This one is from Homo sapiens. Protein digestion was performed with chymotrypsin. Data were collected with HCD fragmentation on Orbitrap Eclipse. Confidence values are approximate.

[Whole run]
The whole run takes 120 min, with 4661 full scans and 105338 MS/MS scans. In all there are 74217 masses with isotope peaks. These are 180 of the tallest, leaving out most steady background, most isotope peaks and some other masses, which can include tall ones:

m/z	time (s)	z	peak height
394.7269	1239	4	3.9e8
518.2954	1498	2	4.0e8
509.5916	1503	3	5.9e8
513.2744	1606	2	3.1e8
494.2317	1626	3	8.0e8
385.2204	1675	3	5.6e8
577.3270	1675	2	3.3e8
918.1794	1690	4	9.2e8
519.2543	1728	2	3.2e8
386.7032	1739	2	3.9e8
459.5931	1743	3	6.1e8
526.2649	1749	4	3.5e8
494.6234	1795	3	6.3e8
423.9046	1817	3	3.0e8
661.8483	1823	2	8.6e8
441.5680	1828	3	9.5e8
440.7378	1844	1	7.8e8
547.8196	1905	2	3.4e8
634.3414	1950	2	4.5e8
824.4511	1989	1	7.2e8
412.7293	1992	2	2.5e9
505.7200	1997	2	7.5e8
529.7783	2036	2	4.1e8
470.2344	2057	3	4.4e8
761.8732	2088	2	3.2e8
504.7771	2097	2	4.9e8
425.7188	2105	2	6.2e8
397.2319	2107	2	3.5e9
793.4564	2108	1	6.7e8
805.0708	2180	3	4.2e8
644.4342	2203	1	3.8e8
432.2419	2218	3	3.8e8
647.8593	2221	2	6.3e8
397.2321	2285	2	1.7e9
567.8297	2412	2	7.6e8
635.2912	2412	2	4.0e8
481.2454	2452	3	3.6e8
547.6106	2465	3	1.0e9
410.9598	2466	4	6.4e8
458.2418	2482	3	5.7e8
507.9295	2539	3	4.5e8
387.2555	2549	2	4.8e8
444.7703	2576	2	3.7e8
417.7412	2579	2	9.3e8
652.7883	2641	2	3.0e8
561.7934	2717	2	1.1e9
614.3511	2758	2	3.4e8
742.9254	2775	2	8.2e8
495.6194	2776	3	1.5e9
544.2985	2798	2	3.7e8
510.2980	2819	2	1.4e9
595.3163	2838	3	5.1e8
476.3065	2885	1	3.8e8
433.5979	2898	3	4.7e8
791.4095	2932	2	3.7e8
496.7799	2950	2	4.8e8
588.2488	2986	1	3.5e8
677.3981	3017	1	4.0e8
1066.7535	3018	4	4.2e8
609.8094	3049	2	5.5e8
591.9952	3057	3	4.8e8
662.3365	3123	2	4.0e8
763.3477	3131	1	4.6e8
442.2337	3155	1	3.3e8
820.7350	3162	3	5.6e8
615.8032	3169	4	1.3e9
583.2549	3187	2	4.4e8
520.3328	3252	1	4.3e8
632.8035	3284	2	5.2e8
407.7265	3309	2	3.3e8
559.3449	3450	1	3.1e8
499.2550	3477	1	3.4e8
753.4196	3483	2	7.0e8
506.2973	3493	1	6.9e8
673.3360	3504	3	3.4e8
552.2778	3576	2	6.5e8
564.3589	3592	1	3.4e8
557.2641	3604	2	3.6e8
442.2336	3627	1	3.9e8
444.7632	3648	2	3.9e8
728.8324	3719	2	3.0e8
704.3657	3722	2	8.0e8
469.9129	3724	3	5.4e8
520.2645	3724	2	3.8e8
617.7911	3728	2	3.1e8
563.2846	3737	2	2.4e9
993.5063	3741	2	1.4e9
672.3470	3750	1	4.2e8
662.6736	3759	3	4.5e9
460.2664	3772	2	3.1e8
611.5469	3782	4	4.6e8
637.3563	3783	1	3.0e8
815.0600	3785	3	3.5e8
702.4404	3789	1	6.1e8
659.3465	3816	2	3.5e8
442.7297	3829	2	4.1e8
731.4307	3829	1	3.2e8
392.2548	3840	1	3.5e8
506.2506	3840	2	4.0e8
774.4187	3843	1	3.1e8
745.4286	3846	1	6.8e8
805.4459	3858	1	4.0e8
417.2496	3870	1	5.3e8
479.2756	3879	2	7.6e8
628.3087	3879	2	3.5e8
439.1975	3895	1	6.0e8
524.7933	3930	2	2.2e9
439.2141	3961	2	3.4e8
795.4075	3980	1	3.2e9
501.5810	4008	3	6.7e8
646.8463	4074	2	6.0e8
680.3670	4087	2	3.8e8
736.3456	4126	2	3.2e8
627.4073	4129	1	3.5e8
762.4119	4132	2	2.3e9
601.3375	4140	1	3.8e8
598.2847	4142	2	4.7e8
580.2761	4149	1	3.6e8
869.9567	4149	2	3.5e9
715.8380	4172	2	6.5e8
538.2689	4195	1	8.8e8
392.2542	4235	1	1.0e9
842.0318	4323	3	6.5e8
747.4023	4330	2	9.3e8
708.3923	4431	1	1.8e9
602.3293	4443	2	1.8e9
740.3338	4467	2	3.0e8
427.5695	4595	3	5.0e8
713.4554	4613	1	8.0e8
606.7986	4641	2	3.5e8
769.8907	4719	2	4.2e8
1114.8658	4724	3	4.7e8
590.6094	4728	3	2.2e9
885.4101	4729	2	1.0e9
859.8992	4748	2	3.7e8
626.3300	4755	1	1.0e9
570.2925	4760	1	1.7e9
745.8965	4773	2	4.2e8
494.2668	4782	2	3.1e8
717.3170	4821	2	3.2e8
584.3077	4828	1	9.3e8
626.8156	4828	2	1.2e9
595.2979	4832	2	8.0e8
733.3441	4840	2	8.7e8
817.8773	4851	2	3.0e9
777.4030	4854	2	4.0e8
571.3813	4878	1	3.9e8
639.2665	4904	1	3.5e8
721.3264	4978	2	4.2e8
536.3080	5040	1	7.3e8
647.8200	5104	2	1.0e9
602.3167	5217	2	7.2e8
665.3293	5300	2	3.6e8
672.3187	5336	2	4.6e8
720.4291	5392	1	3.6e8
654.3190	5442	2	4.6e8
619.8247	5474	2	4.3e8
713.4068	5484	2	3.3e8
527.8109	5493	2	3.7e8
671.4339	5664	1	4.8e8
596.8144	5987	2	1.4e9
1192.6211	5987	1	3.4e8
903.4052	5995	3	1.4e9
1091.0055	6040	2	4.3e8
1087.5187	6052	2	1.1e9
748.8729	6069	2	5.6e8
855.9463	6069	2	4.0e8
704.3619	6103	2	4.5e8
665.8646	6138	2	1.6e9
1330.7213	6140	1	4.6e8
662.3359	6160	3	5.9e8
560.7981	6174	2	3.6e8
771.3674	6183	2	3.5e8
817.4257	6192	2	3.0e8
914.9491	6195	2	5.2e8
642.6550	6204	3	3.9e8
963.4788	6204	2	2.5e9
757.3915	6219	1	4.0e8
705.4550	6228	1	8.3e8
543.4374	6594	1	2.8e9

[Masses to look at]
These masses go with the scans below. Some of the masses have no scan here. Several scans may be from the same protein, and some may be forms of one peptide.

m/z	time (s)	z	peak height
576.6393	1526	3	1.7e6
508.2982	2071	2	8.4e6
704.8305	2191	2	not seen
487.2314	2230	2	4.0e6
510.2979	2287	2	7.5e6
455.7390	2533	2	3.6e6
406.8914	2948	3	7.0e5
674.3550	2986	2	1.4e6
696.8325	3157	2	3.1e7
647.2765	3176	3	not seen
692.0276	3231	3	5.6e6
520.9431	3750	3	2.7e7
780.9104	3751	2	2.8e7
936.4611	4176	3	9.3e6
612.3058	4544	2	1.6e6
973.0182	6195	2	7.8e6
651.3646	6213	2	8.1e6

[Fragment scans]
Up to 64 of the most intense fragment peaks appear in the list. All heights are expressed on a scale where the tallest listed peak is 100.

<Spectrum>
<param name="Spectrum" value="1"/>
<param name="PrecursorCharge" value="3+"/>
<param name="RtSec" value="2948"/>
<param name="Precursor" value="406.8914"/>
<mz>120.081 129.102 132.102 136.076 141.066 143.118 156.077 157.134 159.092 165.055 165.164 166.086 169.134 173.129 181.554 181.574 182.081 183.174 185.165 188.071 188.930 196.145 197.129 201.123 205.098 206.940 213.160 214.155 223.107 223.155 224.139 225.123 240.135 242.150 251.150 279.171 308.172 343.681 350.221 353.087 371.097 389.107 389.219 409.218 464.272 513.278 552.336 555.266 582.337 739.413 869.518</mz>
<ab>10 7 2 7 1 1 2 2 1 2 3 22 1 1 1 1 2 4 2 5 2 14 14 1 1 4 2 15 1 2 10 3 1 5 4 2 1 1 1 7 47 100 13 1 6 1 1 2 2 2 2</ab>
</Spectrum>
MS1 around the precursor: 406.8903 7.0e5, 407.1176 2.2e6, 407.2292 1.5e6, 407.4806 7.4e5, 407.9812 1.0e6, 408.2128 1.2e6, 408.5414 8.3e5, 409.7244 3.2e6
Fragment ions: none
Hits: unassigned

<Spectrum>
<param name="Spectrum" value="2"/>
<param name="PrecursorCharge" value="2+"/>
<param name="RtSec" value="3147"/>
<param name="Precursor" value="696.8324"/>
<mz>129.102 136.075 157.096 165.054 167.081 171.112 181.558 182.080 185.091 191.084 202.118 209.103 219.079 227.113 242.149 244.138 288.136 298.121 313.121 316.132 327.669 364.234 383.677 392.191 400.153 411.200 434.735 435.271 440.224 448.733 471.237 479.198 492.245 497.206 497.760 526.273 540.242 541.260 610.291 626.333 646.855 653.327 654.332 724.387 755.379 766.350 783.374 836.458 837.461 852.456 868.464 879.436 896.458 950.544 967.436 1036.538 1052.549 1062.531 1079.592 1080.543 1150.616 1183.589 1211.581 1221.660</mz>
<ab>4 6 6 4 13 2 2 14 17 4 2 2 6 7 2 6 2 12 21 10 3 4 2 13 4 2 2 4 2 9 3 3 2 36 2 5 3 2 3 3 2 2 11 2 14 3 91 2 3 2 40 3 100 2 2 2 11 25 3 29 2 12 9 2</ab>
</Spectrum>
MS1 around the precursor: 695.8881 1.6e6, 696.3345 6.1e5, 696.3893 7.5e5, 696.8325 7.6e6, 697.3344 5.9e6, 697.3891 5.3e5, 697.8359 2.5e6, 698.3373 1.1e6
Fragment ions: y1 +Y = 182.080; y2 +M = 313.121; y3 +S = 400.153; y4 +P = 497.206; y5 +L = 610.291; b2 +SR = 244.138; b5 +PNA = 526.273; b6 +Q = 654.332; b6^2 = 327.669; b7 +E = 783.374; b7^2 = 392.191; b8 +L = 896.458; b8^2 = 448.733; b10 +PS = 1080.543; b11 +M = 1211.581; y4-18 = 479.198; b2-17 = 227.113; b7-17 = 766.350; b7-17^2 = 383.677; b8-17 = 879.436; b8-17^2 = 440.224; b10-18 = 1062.531; a6 = 626.333; a7 = 755.379; a8 = 868.464; a10 = 1052.549; a11 = 1183.589; int(PS-28) = 157.096; int(PS-18) = 167.081; int(PS) = 185.091; int(SM-28) = 191.084; int(SM) = 219.079; int(PSM-18) = 298.121; int(PSM) = 316.132; int(PNAQ) = 411.200; int(PNAQE) = 540.242; int(PNAQEL) = 653.327; immonium Y = 136.075
Hits:
* SRPNAQELPSMY	99%
From: Prohibitin-2 (PHB2, Q99623)

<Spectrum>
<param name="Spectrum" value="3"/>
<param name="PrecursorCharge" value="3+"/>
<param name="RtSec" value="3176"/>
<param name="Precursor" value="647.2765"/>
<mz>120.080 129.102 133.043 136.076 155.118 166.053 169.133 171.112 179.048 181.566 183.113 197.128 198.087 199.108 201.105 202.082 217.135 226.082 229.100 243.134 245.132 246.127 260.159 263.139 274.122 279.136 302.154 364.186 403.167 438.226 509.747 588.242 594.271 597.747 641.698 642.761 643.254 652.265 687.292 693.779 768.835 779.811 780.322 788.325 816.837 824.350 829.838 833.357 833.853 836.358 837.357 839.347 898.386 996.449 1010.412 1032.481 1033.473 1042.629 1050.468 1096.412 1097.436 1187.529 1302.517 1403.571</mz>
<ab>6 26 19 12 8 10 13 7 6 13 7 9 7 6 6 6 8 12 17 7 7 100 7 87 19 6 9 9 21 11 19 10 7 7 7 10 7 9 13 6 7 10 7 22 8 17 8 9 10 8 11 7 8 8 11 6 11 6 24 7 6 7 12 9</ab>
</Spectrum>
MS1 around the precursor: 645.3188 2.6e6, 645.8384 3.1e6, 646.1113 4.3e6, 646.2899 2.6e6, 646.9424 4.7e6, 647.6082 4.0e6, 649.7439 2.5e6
Fragment ions: y2 +PF = 263.139; y3 +T = 364.186; y9 = 1050.468; y10 +H = 1187.529; y10^2 = 594.271; y12^2 +GE = 687.292; y13^2 +Y = 768.835; y14^2 +E = 833.357; b2 +C(+57.02)L = 274.122; b3 +E = 403.167; b13^2 = 788.325; y14-18^2 = 824.350; b13-17^2 = 779.811; b14-18^2 = 829.838; a1 = 133.043; a2 = 246.127; int(TP-28) = 171.112; int(TP) = 199.108; int(LE) = 243.134; immonium F = 120.080; immonium Y = 136.076; y14^2 isotope = 833.853
Hits:
* C(+57.02)LEYGEHGC(+57.02)RTPDTPF with an M+1 precursor	90%
From: Glutathione S-transferase LANCL1 (LANCL1, O43813)

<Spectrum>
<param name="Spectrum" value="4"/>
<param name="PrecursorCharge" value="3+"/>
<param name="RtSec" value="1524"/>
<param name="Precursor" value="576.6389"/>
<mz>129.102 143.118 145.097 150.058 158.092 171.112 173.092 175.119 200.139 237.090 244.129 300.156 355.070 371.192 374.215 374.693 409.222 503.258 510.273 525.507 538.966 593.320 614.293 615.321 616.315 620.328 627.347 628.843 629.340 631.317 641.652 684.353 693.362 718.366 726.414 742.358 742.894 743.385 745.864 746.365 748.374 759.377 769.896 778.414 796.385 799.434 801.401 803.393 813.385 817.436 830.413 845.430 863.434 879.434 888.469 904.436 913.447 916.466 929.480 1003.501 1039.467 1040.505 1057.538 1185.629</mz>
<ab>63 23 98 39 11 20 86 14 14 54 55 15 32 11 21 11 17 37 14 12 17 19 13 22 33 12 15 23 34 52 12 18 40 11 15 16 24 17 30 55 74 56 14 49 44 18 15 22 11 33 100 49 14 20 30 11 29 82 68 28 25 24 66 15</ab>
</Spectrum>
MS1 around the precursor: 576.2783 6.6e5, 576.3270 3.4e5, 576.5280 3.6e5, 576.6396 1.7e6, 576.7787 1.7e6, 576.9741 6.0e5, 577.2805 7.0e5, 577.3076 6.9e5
Fragment ions: y1 +R = 175.119; y3 +AQ = 374.215; y4 +E = 503.258; y5 +Q = 631.317; y6 +Q = 759.377; y7 +A = 830.413; y8 +V = 929.480; y9 +Q = 1057.538; y10 +K = 1185.629; y10^2 = 593.320; y11^2 +A = 628.843; y12^2 +E = 693.362; y13^2 +V = 742.894; y14^2 +A = 778.414; b2 +TA = 173.092; b3 +A = 244.129; b8 = 799.434; y1-17 = 158.092; y5-17 = 614.293; y7-17 = 813.385; y9-17 = 1040.505; y11-17^2 = 620.328; y12-18^2 = 684.353; y14-17^2 = 769.896; a2 = 145.097; int(AV-28) = 143.118; int(AV) = 171.112; int(AK) = 200.139; int(AVE) = 300.156; int(AAVE) = 371.192; y11^2 isotope = 629.340
Hits:
* TAAVEAKQVAQQEAQR	99%
From: Prohibitin-2 (PHB2, Q99623)

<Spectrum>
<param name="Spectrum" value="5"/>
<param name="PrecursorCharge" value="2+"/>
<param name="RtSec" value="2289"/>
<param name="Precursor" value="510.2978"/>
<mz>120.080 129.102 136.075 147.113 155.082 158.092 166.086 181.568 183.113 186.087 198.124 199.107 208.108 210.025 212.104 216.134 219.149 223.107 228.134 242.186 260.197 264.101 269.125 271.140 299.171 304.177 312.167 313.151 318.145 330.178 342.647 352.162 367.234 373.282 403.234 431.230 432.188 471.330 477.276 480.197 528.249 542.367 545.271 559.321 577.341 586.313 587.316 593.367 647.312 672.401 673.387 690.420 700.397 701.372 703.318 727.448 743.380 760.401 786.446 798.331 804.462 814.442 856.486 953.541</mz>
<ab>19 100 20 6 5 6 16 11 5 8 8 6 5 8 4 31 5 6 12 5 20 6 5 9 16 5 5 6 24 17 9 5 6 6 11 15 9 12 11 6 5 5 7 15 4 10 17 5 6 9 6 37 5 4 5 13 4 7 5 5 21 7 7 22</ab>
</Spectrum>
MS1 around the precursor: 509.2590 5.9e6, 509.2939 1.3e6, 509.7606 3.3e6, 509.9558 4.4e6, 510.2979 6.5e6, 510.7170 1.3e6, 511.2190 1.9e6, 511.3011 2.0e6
Fragment ions: y2 +KL = 260.197; y3 +I = 373.282; y5 +GY = 593.367; y6 +P = 690.420; y7 +N = 804.462; b2 +SK = 216.134; b3 +N = 330.178; b6 +PGY = 647.312; b7 +I = 760.401; y2-18 = 242.186; y6-17 = 673.387; b2-18 = 198.124; b2-17 = 199.107; b3-18 = 312.167; b3-17 = 313.151; b7-17 = 743.380; int(NPG) = 269.125; int(PGY) = 318.145; int(PGYI) = 431.230; int(NPGY) = 432.188; int(PGYIK) = 559.321; immonium Y = 136.075
Hits:
* SKNPGYIKL	99%
From: Prohibitin-2 (PHB2, Q99623)

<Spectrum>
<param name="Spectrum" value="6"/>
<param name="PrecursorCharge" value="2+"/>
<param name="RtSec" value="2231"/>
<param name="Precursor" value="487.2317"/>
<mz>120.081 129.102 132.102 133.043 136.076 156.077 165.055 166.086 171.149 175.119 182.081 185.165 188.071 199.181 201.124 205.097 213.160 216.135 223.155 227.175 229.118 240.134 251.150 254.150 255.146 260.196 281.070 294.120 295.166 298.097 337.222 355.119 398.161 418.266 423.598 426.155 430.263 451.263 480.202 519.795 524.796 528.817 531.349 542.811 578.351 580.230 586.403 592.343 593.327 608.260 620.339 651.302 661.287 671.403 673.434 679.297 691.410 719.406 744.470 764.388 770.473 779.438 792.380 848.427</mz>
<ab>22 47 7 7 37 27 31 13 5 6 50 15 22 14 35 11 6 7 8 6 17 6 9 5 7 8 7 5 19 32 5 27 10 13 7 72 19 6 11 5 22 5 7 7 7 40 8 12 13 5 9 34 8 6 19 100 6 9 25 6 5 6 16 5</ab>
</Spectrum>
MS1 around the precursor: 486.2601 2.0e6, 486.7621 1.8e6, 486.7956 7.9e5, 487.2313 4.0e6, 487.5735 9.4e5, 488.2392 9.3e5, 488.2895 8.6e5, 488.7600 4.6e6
Fragment ions: y1 +Y = 182.081; y2 +I = 295.166; b2 +C(+57.02)H = 298.097; b3 +G = 355.119; b4 +A = 426.155; b6 +PG = 580.230; b7 +V = 679.297; b8 +I = 792.380; b7-18 = 661.287; a1 = 133.043; a4 = 398.161; a7 = 651.302; a8 = 764.388; int(PGV) = 254.150; immonium Y = 136.076
Hits:
* C(+57.02)HGAPGVIY	99%
From: Glutathione S-transferase LANCL1 (LANCL1, O43813)

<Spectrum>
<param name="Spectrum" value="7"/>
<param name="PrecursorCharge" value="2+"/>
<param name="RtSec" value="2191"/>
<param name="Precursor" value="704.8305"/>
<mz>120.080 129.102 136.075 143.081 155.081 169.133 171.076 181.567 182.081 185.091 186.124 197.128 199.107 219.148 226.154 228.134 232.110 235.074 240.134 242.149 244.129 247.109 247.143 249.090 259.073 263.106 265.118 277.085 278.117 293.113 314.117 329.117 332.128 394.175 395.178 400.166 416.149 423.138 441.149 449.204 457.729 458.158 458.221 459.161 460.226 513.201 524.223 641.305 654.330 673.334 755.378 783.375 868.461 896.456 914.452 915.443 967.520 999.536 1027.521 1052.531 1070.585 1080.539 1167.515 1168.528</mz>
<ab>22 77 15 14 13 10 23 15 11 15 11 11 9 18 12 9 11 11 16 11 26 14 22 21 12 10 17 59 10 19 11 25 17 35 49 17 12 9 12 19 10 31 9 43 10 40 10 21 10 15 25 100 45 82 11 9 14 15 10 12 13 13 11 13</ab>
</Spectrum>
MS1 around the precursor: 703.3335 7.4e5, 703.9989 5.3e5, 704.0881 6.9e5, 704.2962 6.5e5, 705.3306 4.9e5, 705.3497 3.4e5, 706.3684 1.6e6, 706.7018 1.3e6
Relative to scan 2, this peptide measures about 16.00 Da heavier. Recurring here: scan 2's b6, b7, b8, b10 and y1. Moved by the same mass: scan 2's y2 to 329.117, y3 to 416.149, y4 to 513.201.
Fragment ions: y1 +Y = 182.081; y2 +M(+15.99) = 329.117; y3 +S = 416.149; y4 +P = 513.201; b6 = 654.330; b7 +E = 783.375; b8 +L = 896.456; b10 +PS = 1080.539; y2-64 = 265.118; y4-64 = 449.204; a7 = 755.378; a8 = 868.461; int(PSM(+15.99)-18) = 314.117; int(PSM(+15.99)) = 332.128; immonium Y = 136.075
Hits:
* SRPNAQELPSM(+15.99)Y	99%
From: Prohibitin-2 (PHB2, Q99623)

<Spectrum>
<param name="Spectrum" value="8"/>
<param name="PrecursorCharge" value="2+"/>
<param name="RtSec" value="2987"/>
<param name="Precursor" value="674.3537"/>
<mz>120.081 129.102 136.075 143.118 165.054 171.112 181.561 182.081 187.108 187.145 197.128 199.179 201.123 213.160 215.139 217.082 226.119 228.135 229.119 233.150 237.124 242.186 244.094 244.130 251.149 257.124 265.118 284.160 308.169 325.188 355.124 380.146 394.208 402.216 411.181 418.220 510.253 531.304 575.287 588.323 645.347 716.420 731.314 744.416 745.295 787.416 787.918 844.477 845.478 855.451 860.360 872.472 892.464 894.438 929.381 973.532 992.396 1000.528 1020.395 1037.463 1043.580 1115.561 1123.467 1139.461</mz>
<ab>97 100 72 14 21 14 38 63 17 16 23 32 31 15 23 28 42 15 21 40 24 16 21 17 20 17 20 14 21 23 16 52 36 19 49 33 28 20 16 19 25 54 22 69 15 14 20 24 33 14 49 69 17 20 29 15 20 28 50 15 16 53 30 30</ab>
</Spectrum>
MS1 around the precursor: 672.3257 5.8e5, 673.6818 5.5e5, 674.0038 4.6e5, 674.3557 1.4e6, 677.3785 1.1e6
Fragment ions: y2 +TI = 233.150; b3 +FNR = 418.220; b4 +I = 531.304; b5 +G = 588.323; b6 +G = 645.347; b7 +V = 744.416; b8 +Q = 872.472; b9 +Q = 1000.528; b10 +D = 1115.561; y2-18 = 215.139; b8-17 = 855.451; a7 = 716.420; a8 = 844.477; int(IGG) = 228.135; immonium F = 120.081
Hits:
* FNRIGGVQQDTI	99%
From: Prohibitin-2 (PHB2, Q99623)

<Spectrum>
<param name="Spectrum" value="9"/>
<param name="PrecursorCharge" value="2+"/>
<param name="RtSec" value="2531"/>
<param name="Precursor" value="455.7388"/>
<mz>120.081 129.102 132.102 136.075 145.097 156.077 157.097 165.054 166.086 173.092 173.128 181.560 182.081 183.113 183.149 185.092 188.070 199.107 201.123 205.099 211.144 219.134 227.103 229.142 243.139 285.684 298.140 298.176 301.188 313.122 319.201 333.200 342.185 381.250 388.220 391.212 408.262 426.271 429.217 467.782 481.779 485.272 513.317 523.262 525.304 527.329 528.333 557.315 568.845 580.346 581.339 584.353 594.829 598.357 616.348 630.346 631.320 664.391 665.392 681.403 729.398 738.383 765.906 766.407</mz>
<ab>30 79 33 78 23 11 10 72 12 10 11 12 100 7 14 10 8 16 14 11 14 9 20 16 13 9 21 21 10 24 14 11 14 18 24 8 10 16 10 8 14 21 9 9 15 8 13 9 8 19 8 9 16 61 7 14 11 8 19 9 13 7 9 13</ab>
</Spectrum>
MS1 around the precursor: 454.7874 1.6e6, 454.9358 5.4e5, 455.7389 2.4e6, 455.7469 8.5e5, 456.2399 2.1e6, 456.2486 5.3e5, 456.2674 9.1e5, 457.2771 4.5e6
Fragment ions: y1 +Y = 182.081; y2 +M = 313.122; y4 +PL = 523.262; y6 +KS = 738.383; b2 +TA = 173.092; b3 +K = 301.188; b4 +S = 388.220; b5 +P = 485.272; b5^2 = 243.139; b6 +L = 598.357; b7 +M = 729.398; b6-18 = 580.346; a2 = 145.097; int(SPL) = 298.176; int(PLM) = 342.185; int(KSPL) = 426.271; int(SPLM) = 429.217; immonium Y = 136.075
Hits:
* TAKSPLMY	99%
From: Glutathione S-transferase LANCL1 (LANCL1, O43813)

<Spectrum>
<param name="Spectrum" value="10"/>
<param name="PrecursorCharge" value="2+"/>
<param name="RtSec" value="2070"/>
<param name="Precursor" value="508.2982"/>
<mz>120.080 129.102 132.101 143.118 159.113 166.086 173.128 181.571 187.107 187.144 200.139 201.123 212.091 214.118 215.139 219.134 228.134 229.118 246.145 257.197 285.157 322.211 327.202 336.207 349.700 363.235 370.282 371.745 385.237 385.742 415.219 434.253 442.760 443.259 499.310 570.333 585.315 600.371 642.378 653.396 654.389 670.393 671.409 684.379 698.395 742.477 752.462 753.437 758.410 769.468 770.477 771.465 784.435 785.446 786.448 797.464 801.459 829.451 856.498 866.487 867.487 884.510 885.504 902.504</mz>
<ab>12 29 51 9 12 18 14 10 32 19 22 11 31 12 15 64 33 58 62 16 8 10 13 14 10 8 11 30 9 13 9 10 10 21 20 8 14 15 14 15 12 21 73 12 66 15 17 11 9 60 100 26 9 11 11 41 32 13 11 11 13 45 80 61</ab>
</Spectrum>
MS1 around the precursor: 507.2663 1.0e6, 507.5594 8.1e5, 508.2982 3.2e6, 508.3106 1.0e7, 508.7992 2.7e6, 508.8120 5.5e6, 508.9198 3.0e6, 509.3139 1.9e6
Fragment ions: y1 +L = 132.101; y2 +S = 219.134; y7 = 801.459; y8 +T = 902.504; b2 +IT = 215.139; b5 +QRA = 570.333; b6 +Q = 698.395; b6^2 = 349.700; b7 +V = 797.464; y2-18 = 201.123; y7-17 = 784.435; b8-18 = 866.487; a2 = 187.144; a7 = 769.468
Hits:
* ITQRAQVSL	99%
From: Prohibitin-2 (PHB2, Q99623)

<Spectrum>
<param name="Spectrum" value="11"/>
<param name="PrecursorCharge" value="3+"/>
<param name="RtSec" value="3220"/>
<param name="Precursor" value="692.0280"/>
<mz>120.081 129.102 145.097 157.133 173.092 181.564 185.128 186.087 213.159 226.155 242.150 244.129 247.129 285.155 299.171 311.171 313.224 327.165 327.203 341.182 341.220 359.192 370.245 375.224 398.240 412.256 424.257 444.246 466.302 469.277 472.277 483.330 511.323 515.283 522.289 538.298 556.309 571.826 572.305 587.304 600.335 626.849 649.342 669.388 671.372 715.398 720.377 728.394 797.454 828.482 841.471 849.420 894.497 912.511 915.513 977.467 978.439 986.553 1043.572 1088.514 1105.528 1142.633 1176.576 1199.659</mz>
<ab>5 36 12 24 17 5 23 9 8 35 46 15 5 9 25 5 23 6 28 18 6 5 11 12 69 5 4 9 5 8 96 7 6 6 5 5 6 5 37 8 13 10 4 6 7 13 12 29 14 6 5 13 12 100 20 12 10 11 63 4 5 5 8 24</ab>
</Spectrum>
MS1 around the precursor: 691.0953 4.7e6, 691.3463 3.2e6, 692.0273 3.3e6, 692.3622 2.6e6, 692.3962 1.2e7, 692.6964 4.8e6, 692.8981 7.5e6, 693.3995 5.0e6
Compared with scan 4, this peptide measures about 346.17 Da heavier. Recurring here: that scan's b2 and b3. Moved by the same mass: that scan's y3 to 720.377 (y6 here), y4 to 849.420 (y7 here), y6 to 1105.528 (y9 here), y7 to 1176.576 (y10 here).
Fragment ions: y5 = 649.342; y6 +A = 720.377; y7 +E = 849.420; y9 +QQ = 1105.528; y10 +A = 1176.576; b2 +TA = 173.092; b3 +A = 244.129; b7 = 671.372; y9-17 = 1088.514; a2 = 145.097; immonium F = 120.081
Hits:
* TAAVEAKQVAQQEAQRAQF	90%
From: Prohibitin-2 (PHB2, Q99623)

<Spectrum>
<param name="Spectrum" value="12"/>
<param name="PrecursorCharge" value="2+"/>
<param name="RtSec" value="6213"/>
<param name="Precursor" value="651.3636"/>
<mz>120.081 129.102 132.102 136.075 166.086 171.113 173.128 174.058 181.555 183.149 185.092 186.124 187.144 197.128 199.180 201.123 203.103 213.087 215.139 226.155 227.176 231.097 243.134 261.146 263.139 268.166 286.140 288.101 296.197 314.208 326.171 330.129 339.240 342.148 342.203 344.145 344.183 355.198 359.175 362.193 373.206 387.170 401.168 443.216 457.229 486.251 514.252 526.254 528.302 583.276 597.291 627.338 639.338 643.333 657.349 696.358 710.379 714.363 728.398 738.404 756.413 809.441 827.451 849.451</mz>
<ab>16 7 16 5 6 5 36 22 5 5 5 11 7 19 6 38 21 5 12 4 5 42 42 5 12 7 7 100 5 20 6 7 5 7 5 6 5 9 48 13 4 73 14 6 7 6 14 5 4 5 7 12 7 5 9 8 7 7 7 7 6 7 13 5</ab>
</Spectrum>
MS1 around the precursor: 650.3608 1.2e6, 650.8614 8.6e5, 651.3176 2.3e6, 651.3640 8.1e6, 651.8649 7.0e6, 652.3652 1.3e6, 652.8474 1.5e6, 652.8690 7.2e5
Fragment ions: y1 +L = 132.102; y2 +E = 261.146; y3 +T = 362.193; b2 +SL = 201.123; b3 +I = 314.208; b6 +LDD = 657.349; b7 +V = 756.413; b8 +A = 827.451; y2-18 = 243.134; y3-18 = 344.183; y5-18 = 528.302; b3-18 = 296.197; b6-18 = 639.338; b7-18 = 738.404; b8-18 = 809.441; a2 = 173.128; int(DVA) = 286.140; int(DDV) = 330.129; int(ILD) = 342.203; int(LDD) = 344.145; int(DDVA) = 401.168; int(LDDV) = 443.216; int(ILDD) = 457.229
Hits:
* SLILDDVAITEL	99%
From: Prohibitin-2 (PHB2, Q99623)

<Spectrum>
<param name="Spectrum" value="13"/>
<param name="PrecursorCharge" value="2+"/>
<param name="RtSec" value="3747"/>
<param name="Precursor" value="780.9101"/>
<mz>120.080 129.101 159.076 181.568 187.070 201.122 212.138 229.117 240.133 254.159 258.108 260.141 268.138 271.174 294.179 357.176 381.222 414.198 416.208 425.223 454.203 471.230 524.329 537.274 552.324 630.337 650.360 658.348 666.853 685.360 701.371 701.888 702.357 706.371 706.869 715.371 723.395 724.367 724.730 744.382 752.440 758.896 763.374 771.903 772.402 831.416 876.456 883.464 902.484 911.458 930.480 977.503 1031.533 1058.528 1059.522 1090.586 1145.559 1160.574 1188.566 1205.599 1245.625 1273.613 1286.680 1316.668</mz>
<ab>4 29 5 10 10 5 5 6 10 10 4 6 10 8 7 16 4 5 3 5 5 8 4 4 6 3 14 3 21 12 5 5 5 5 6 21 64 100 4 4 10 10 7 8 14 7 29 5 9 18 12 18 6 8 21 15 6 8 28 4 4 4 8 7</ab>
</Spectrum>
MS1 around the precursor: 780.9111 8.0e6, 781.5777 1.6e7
Fragment ions: y5 = 650.360; y7 +PE = 876.456; y8 +T = 977.503; y9 +L = 1090.586; y13^2 = 723.395; b2 +DA = 187.070; b3 +A = 258.108; b5 +GR = 471.230; b7 +LT = 685.360; b9 +PE = 911.458; b10 +F = 1058.528; b11 +S = 1145.559; b12 +Q = 1273.613; b13^2 +R = 715.371; y2-17 = 271.174; y11-17 = 1286.680; b5-17 = 454.203; a2 = 159.076; a9 = 883.464; a12 = 1245.625; parent-18^2 = 771.903; parent-17^2 = 772.402; immonium F = 120.080
Hits:
* DAAGRLTPEFSQRL	99%
From: Glutathione S-transferase LANCL1 (LANCL1, O43813)

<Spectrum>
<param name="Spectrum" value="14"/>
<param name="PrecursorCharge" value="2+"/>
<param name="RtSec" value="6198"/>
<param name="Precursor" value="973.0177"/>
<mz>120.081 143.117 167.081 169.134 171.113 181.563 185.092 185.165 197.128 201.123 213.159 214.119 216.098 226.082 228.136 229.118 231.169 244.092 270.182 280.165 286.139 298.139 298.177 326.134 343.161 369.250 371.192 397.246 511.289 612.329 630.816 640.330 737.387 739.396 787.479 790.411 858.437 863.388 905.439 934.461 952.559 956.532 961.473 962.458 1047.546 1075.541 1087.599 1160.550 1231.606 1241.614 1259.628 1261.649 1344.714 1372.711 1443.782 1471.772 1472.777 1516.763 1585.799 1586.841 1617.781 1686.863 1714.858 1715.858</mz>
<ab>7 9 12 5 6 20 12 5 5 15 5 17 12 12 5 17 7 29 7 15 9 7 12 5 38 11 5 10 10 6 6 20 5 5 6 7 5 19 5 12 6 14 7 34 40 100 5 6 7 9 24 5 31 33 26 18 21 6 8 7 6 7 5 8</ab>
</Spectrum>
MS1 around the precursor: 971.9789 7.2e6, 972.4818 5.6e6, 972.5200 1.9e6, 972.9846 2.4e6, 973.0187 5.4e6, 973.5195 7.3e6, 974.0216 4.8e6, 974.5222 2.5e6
Fragment ions: y2 +VL = 231.169; b2 +GL = 171.113; b3 +D = 286.139; b7 = 863.388; b8 +V = 962.458; b9 +L = 1075.541; b11 +PS = 1259.628; b12 +I = 1372.711; b13 +V = 1471.772; b15 +NE = 1714.858; y2-18 = 213.159; b11-18 = 1241.614; a2 = 143.117; a8 = 934.461; a9 = 1047.546; a12 = 1344.714; a13 = 1443.782; a15 = 1686.863; int(LPS-18) = 280.165; int(LPS) = 298.177; int(VNE) = 343.161; int(VLPS) = 397.246; int(PSIVN) = 511.289; int(PSIVNE) = 640.330; b13 isotope = 1472.777; b15 isotope = 1715.858
Hits:
* GLDYEERVLPSIVNEVL	99%
From: Prohibitin-2 (PHB2, Q99623)

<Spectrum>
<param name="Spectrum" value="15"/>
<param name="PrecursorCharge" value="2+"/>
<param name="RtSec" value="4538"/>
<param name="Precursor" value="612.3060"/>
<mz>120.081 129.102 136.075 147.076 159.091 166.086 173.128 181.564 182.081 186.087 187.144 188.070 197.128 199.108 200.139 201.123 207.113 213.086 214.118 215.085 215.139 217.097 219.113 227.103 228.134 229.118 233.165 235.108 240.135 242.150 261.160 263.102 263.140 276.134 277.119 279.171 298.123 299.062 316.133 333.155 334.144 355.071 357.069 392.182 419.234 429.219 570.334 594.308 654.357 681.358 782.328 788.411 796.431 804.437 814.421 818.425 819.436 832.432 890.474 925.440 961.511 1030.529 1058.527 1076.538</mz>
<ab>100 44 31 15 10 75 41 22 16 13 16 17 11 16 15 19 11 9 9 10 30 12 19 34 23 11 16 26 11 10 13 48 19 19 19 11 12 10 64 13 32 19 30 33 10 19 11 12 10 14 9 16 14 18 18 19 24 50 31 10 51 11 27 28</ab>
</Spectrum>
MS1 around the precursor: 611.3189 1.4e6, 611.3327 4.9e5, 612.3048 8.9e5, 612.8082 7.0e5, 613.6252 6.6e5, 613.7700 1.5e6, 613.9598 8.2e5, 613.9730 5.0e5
Fragment ions: y1 +F = 166.086; y3 +PE = 392.182; y7 = 819.436; y8 +A = 890.474; y9 +A = 961.511; y10 +D = 1076.538; b2 +FD = 263.102; b3 +A = 334.144; b8 = 832.432; b10 +PE = 1058.527; y2-18 = 277.119; b3-18 = 316.133; b8-18 = 814.421; a2 = 235.108; a8 = 804.437; a10 = 1030.529; int(LT-28) = 187.144; int(LT-18) = 197.128; int(TP) = 199.108; int(LT) = 215.139; int(PE) = 227.103; immonium F = 120.081
Hits:
* FDAAGRLTPEF	99%
From: Glutathione S-transferase LANCL1 (LANCL1, O43813)

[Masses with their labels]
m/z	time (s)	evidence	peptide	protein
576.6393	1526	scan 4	TAAVEAKQVAQQEAQR	PHB2
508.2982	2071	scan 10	ITQRAQVSL	PHB2
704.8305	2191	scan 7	SRPNAQELPSM(+15.99)Y	PHB2
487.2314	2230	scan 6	C(+57.02)HGAPGVIY	LANCL1
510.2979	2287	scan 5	SKNPGYIKL	PHB2
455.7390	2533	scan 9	TAKSPLMY	LANCL1
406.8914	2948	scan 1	unlabelled	-
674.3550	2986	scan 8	FNRIGGVQQDTI	PHB2
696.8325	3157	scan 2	SRPNAQELPSMY	PHB2
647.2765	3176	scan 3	C(+57.02)LEYGEHGC(+57.02)RTPDTPF with an M+1 precursor	LANCL1
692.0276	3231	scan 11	TAAVEAKQVAQQEAQRAQF	PHB2
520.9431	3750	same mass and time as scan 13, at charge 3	DAAGRLTPEFSQRL	LANCL1
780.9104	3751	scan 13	DAAGRLTPEFSQRL	LANCL1
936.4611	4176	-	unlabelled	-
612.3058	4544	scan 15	FDAAGRLTPEF	LANCL1
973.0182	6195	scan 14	GLDYEERVLPSIVNEVL	PHB2
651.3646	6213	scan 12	SLILDDVAITEL	PHB2

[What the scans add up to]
- Scans 2, 4, 5, 7, 8, 10, 11, 12 and 14: 8 peptides of Prohibitin-2 (PHB2, Q99623). These scans cover residues 52-63, 110-121, 125-141, 154-162, 176-187, 194-212 and 243-251 of its 299 residues.
- Scans 3, 6, 9, 13 and 15: 5 peptides of Glutathione S-transferase LANCL1 (LANCL1, O43813). These scans cover residues 22-36, 200-207, 276-284 and 355-370 of its 399 residues.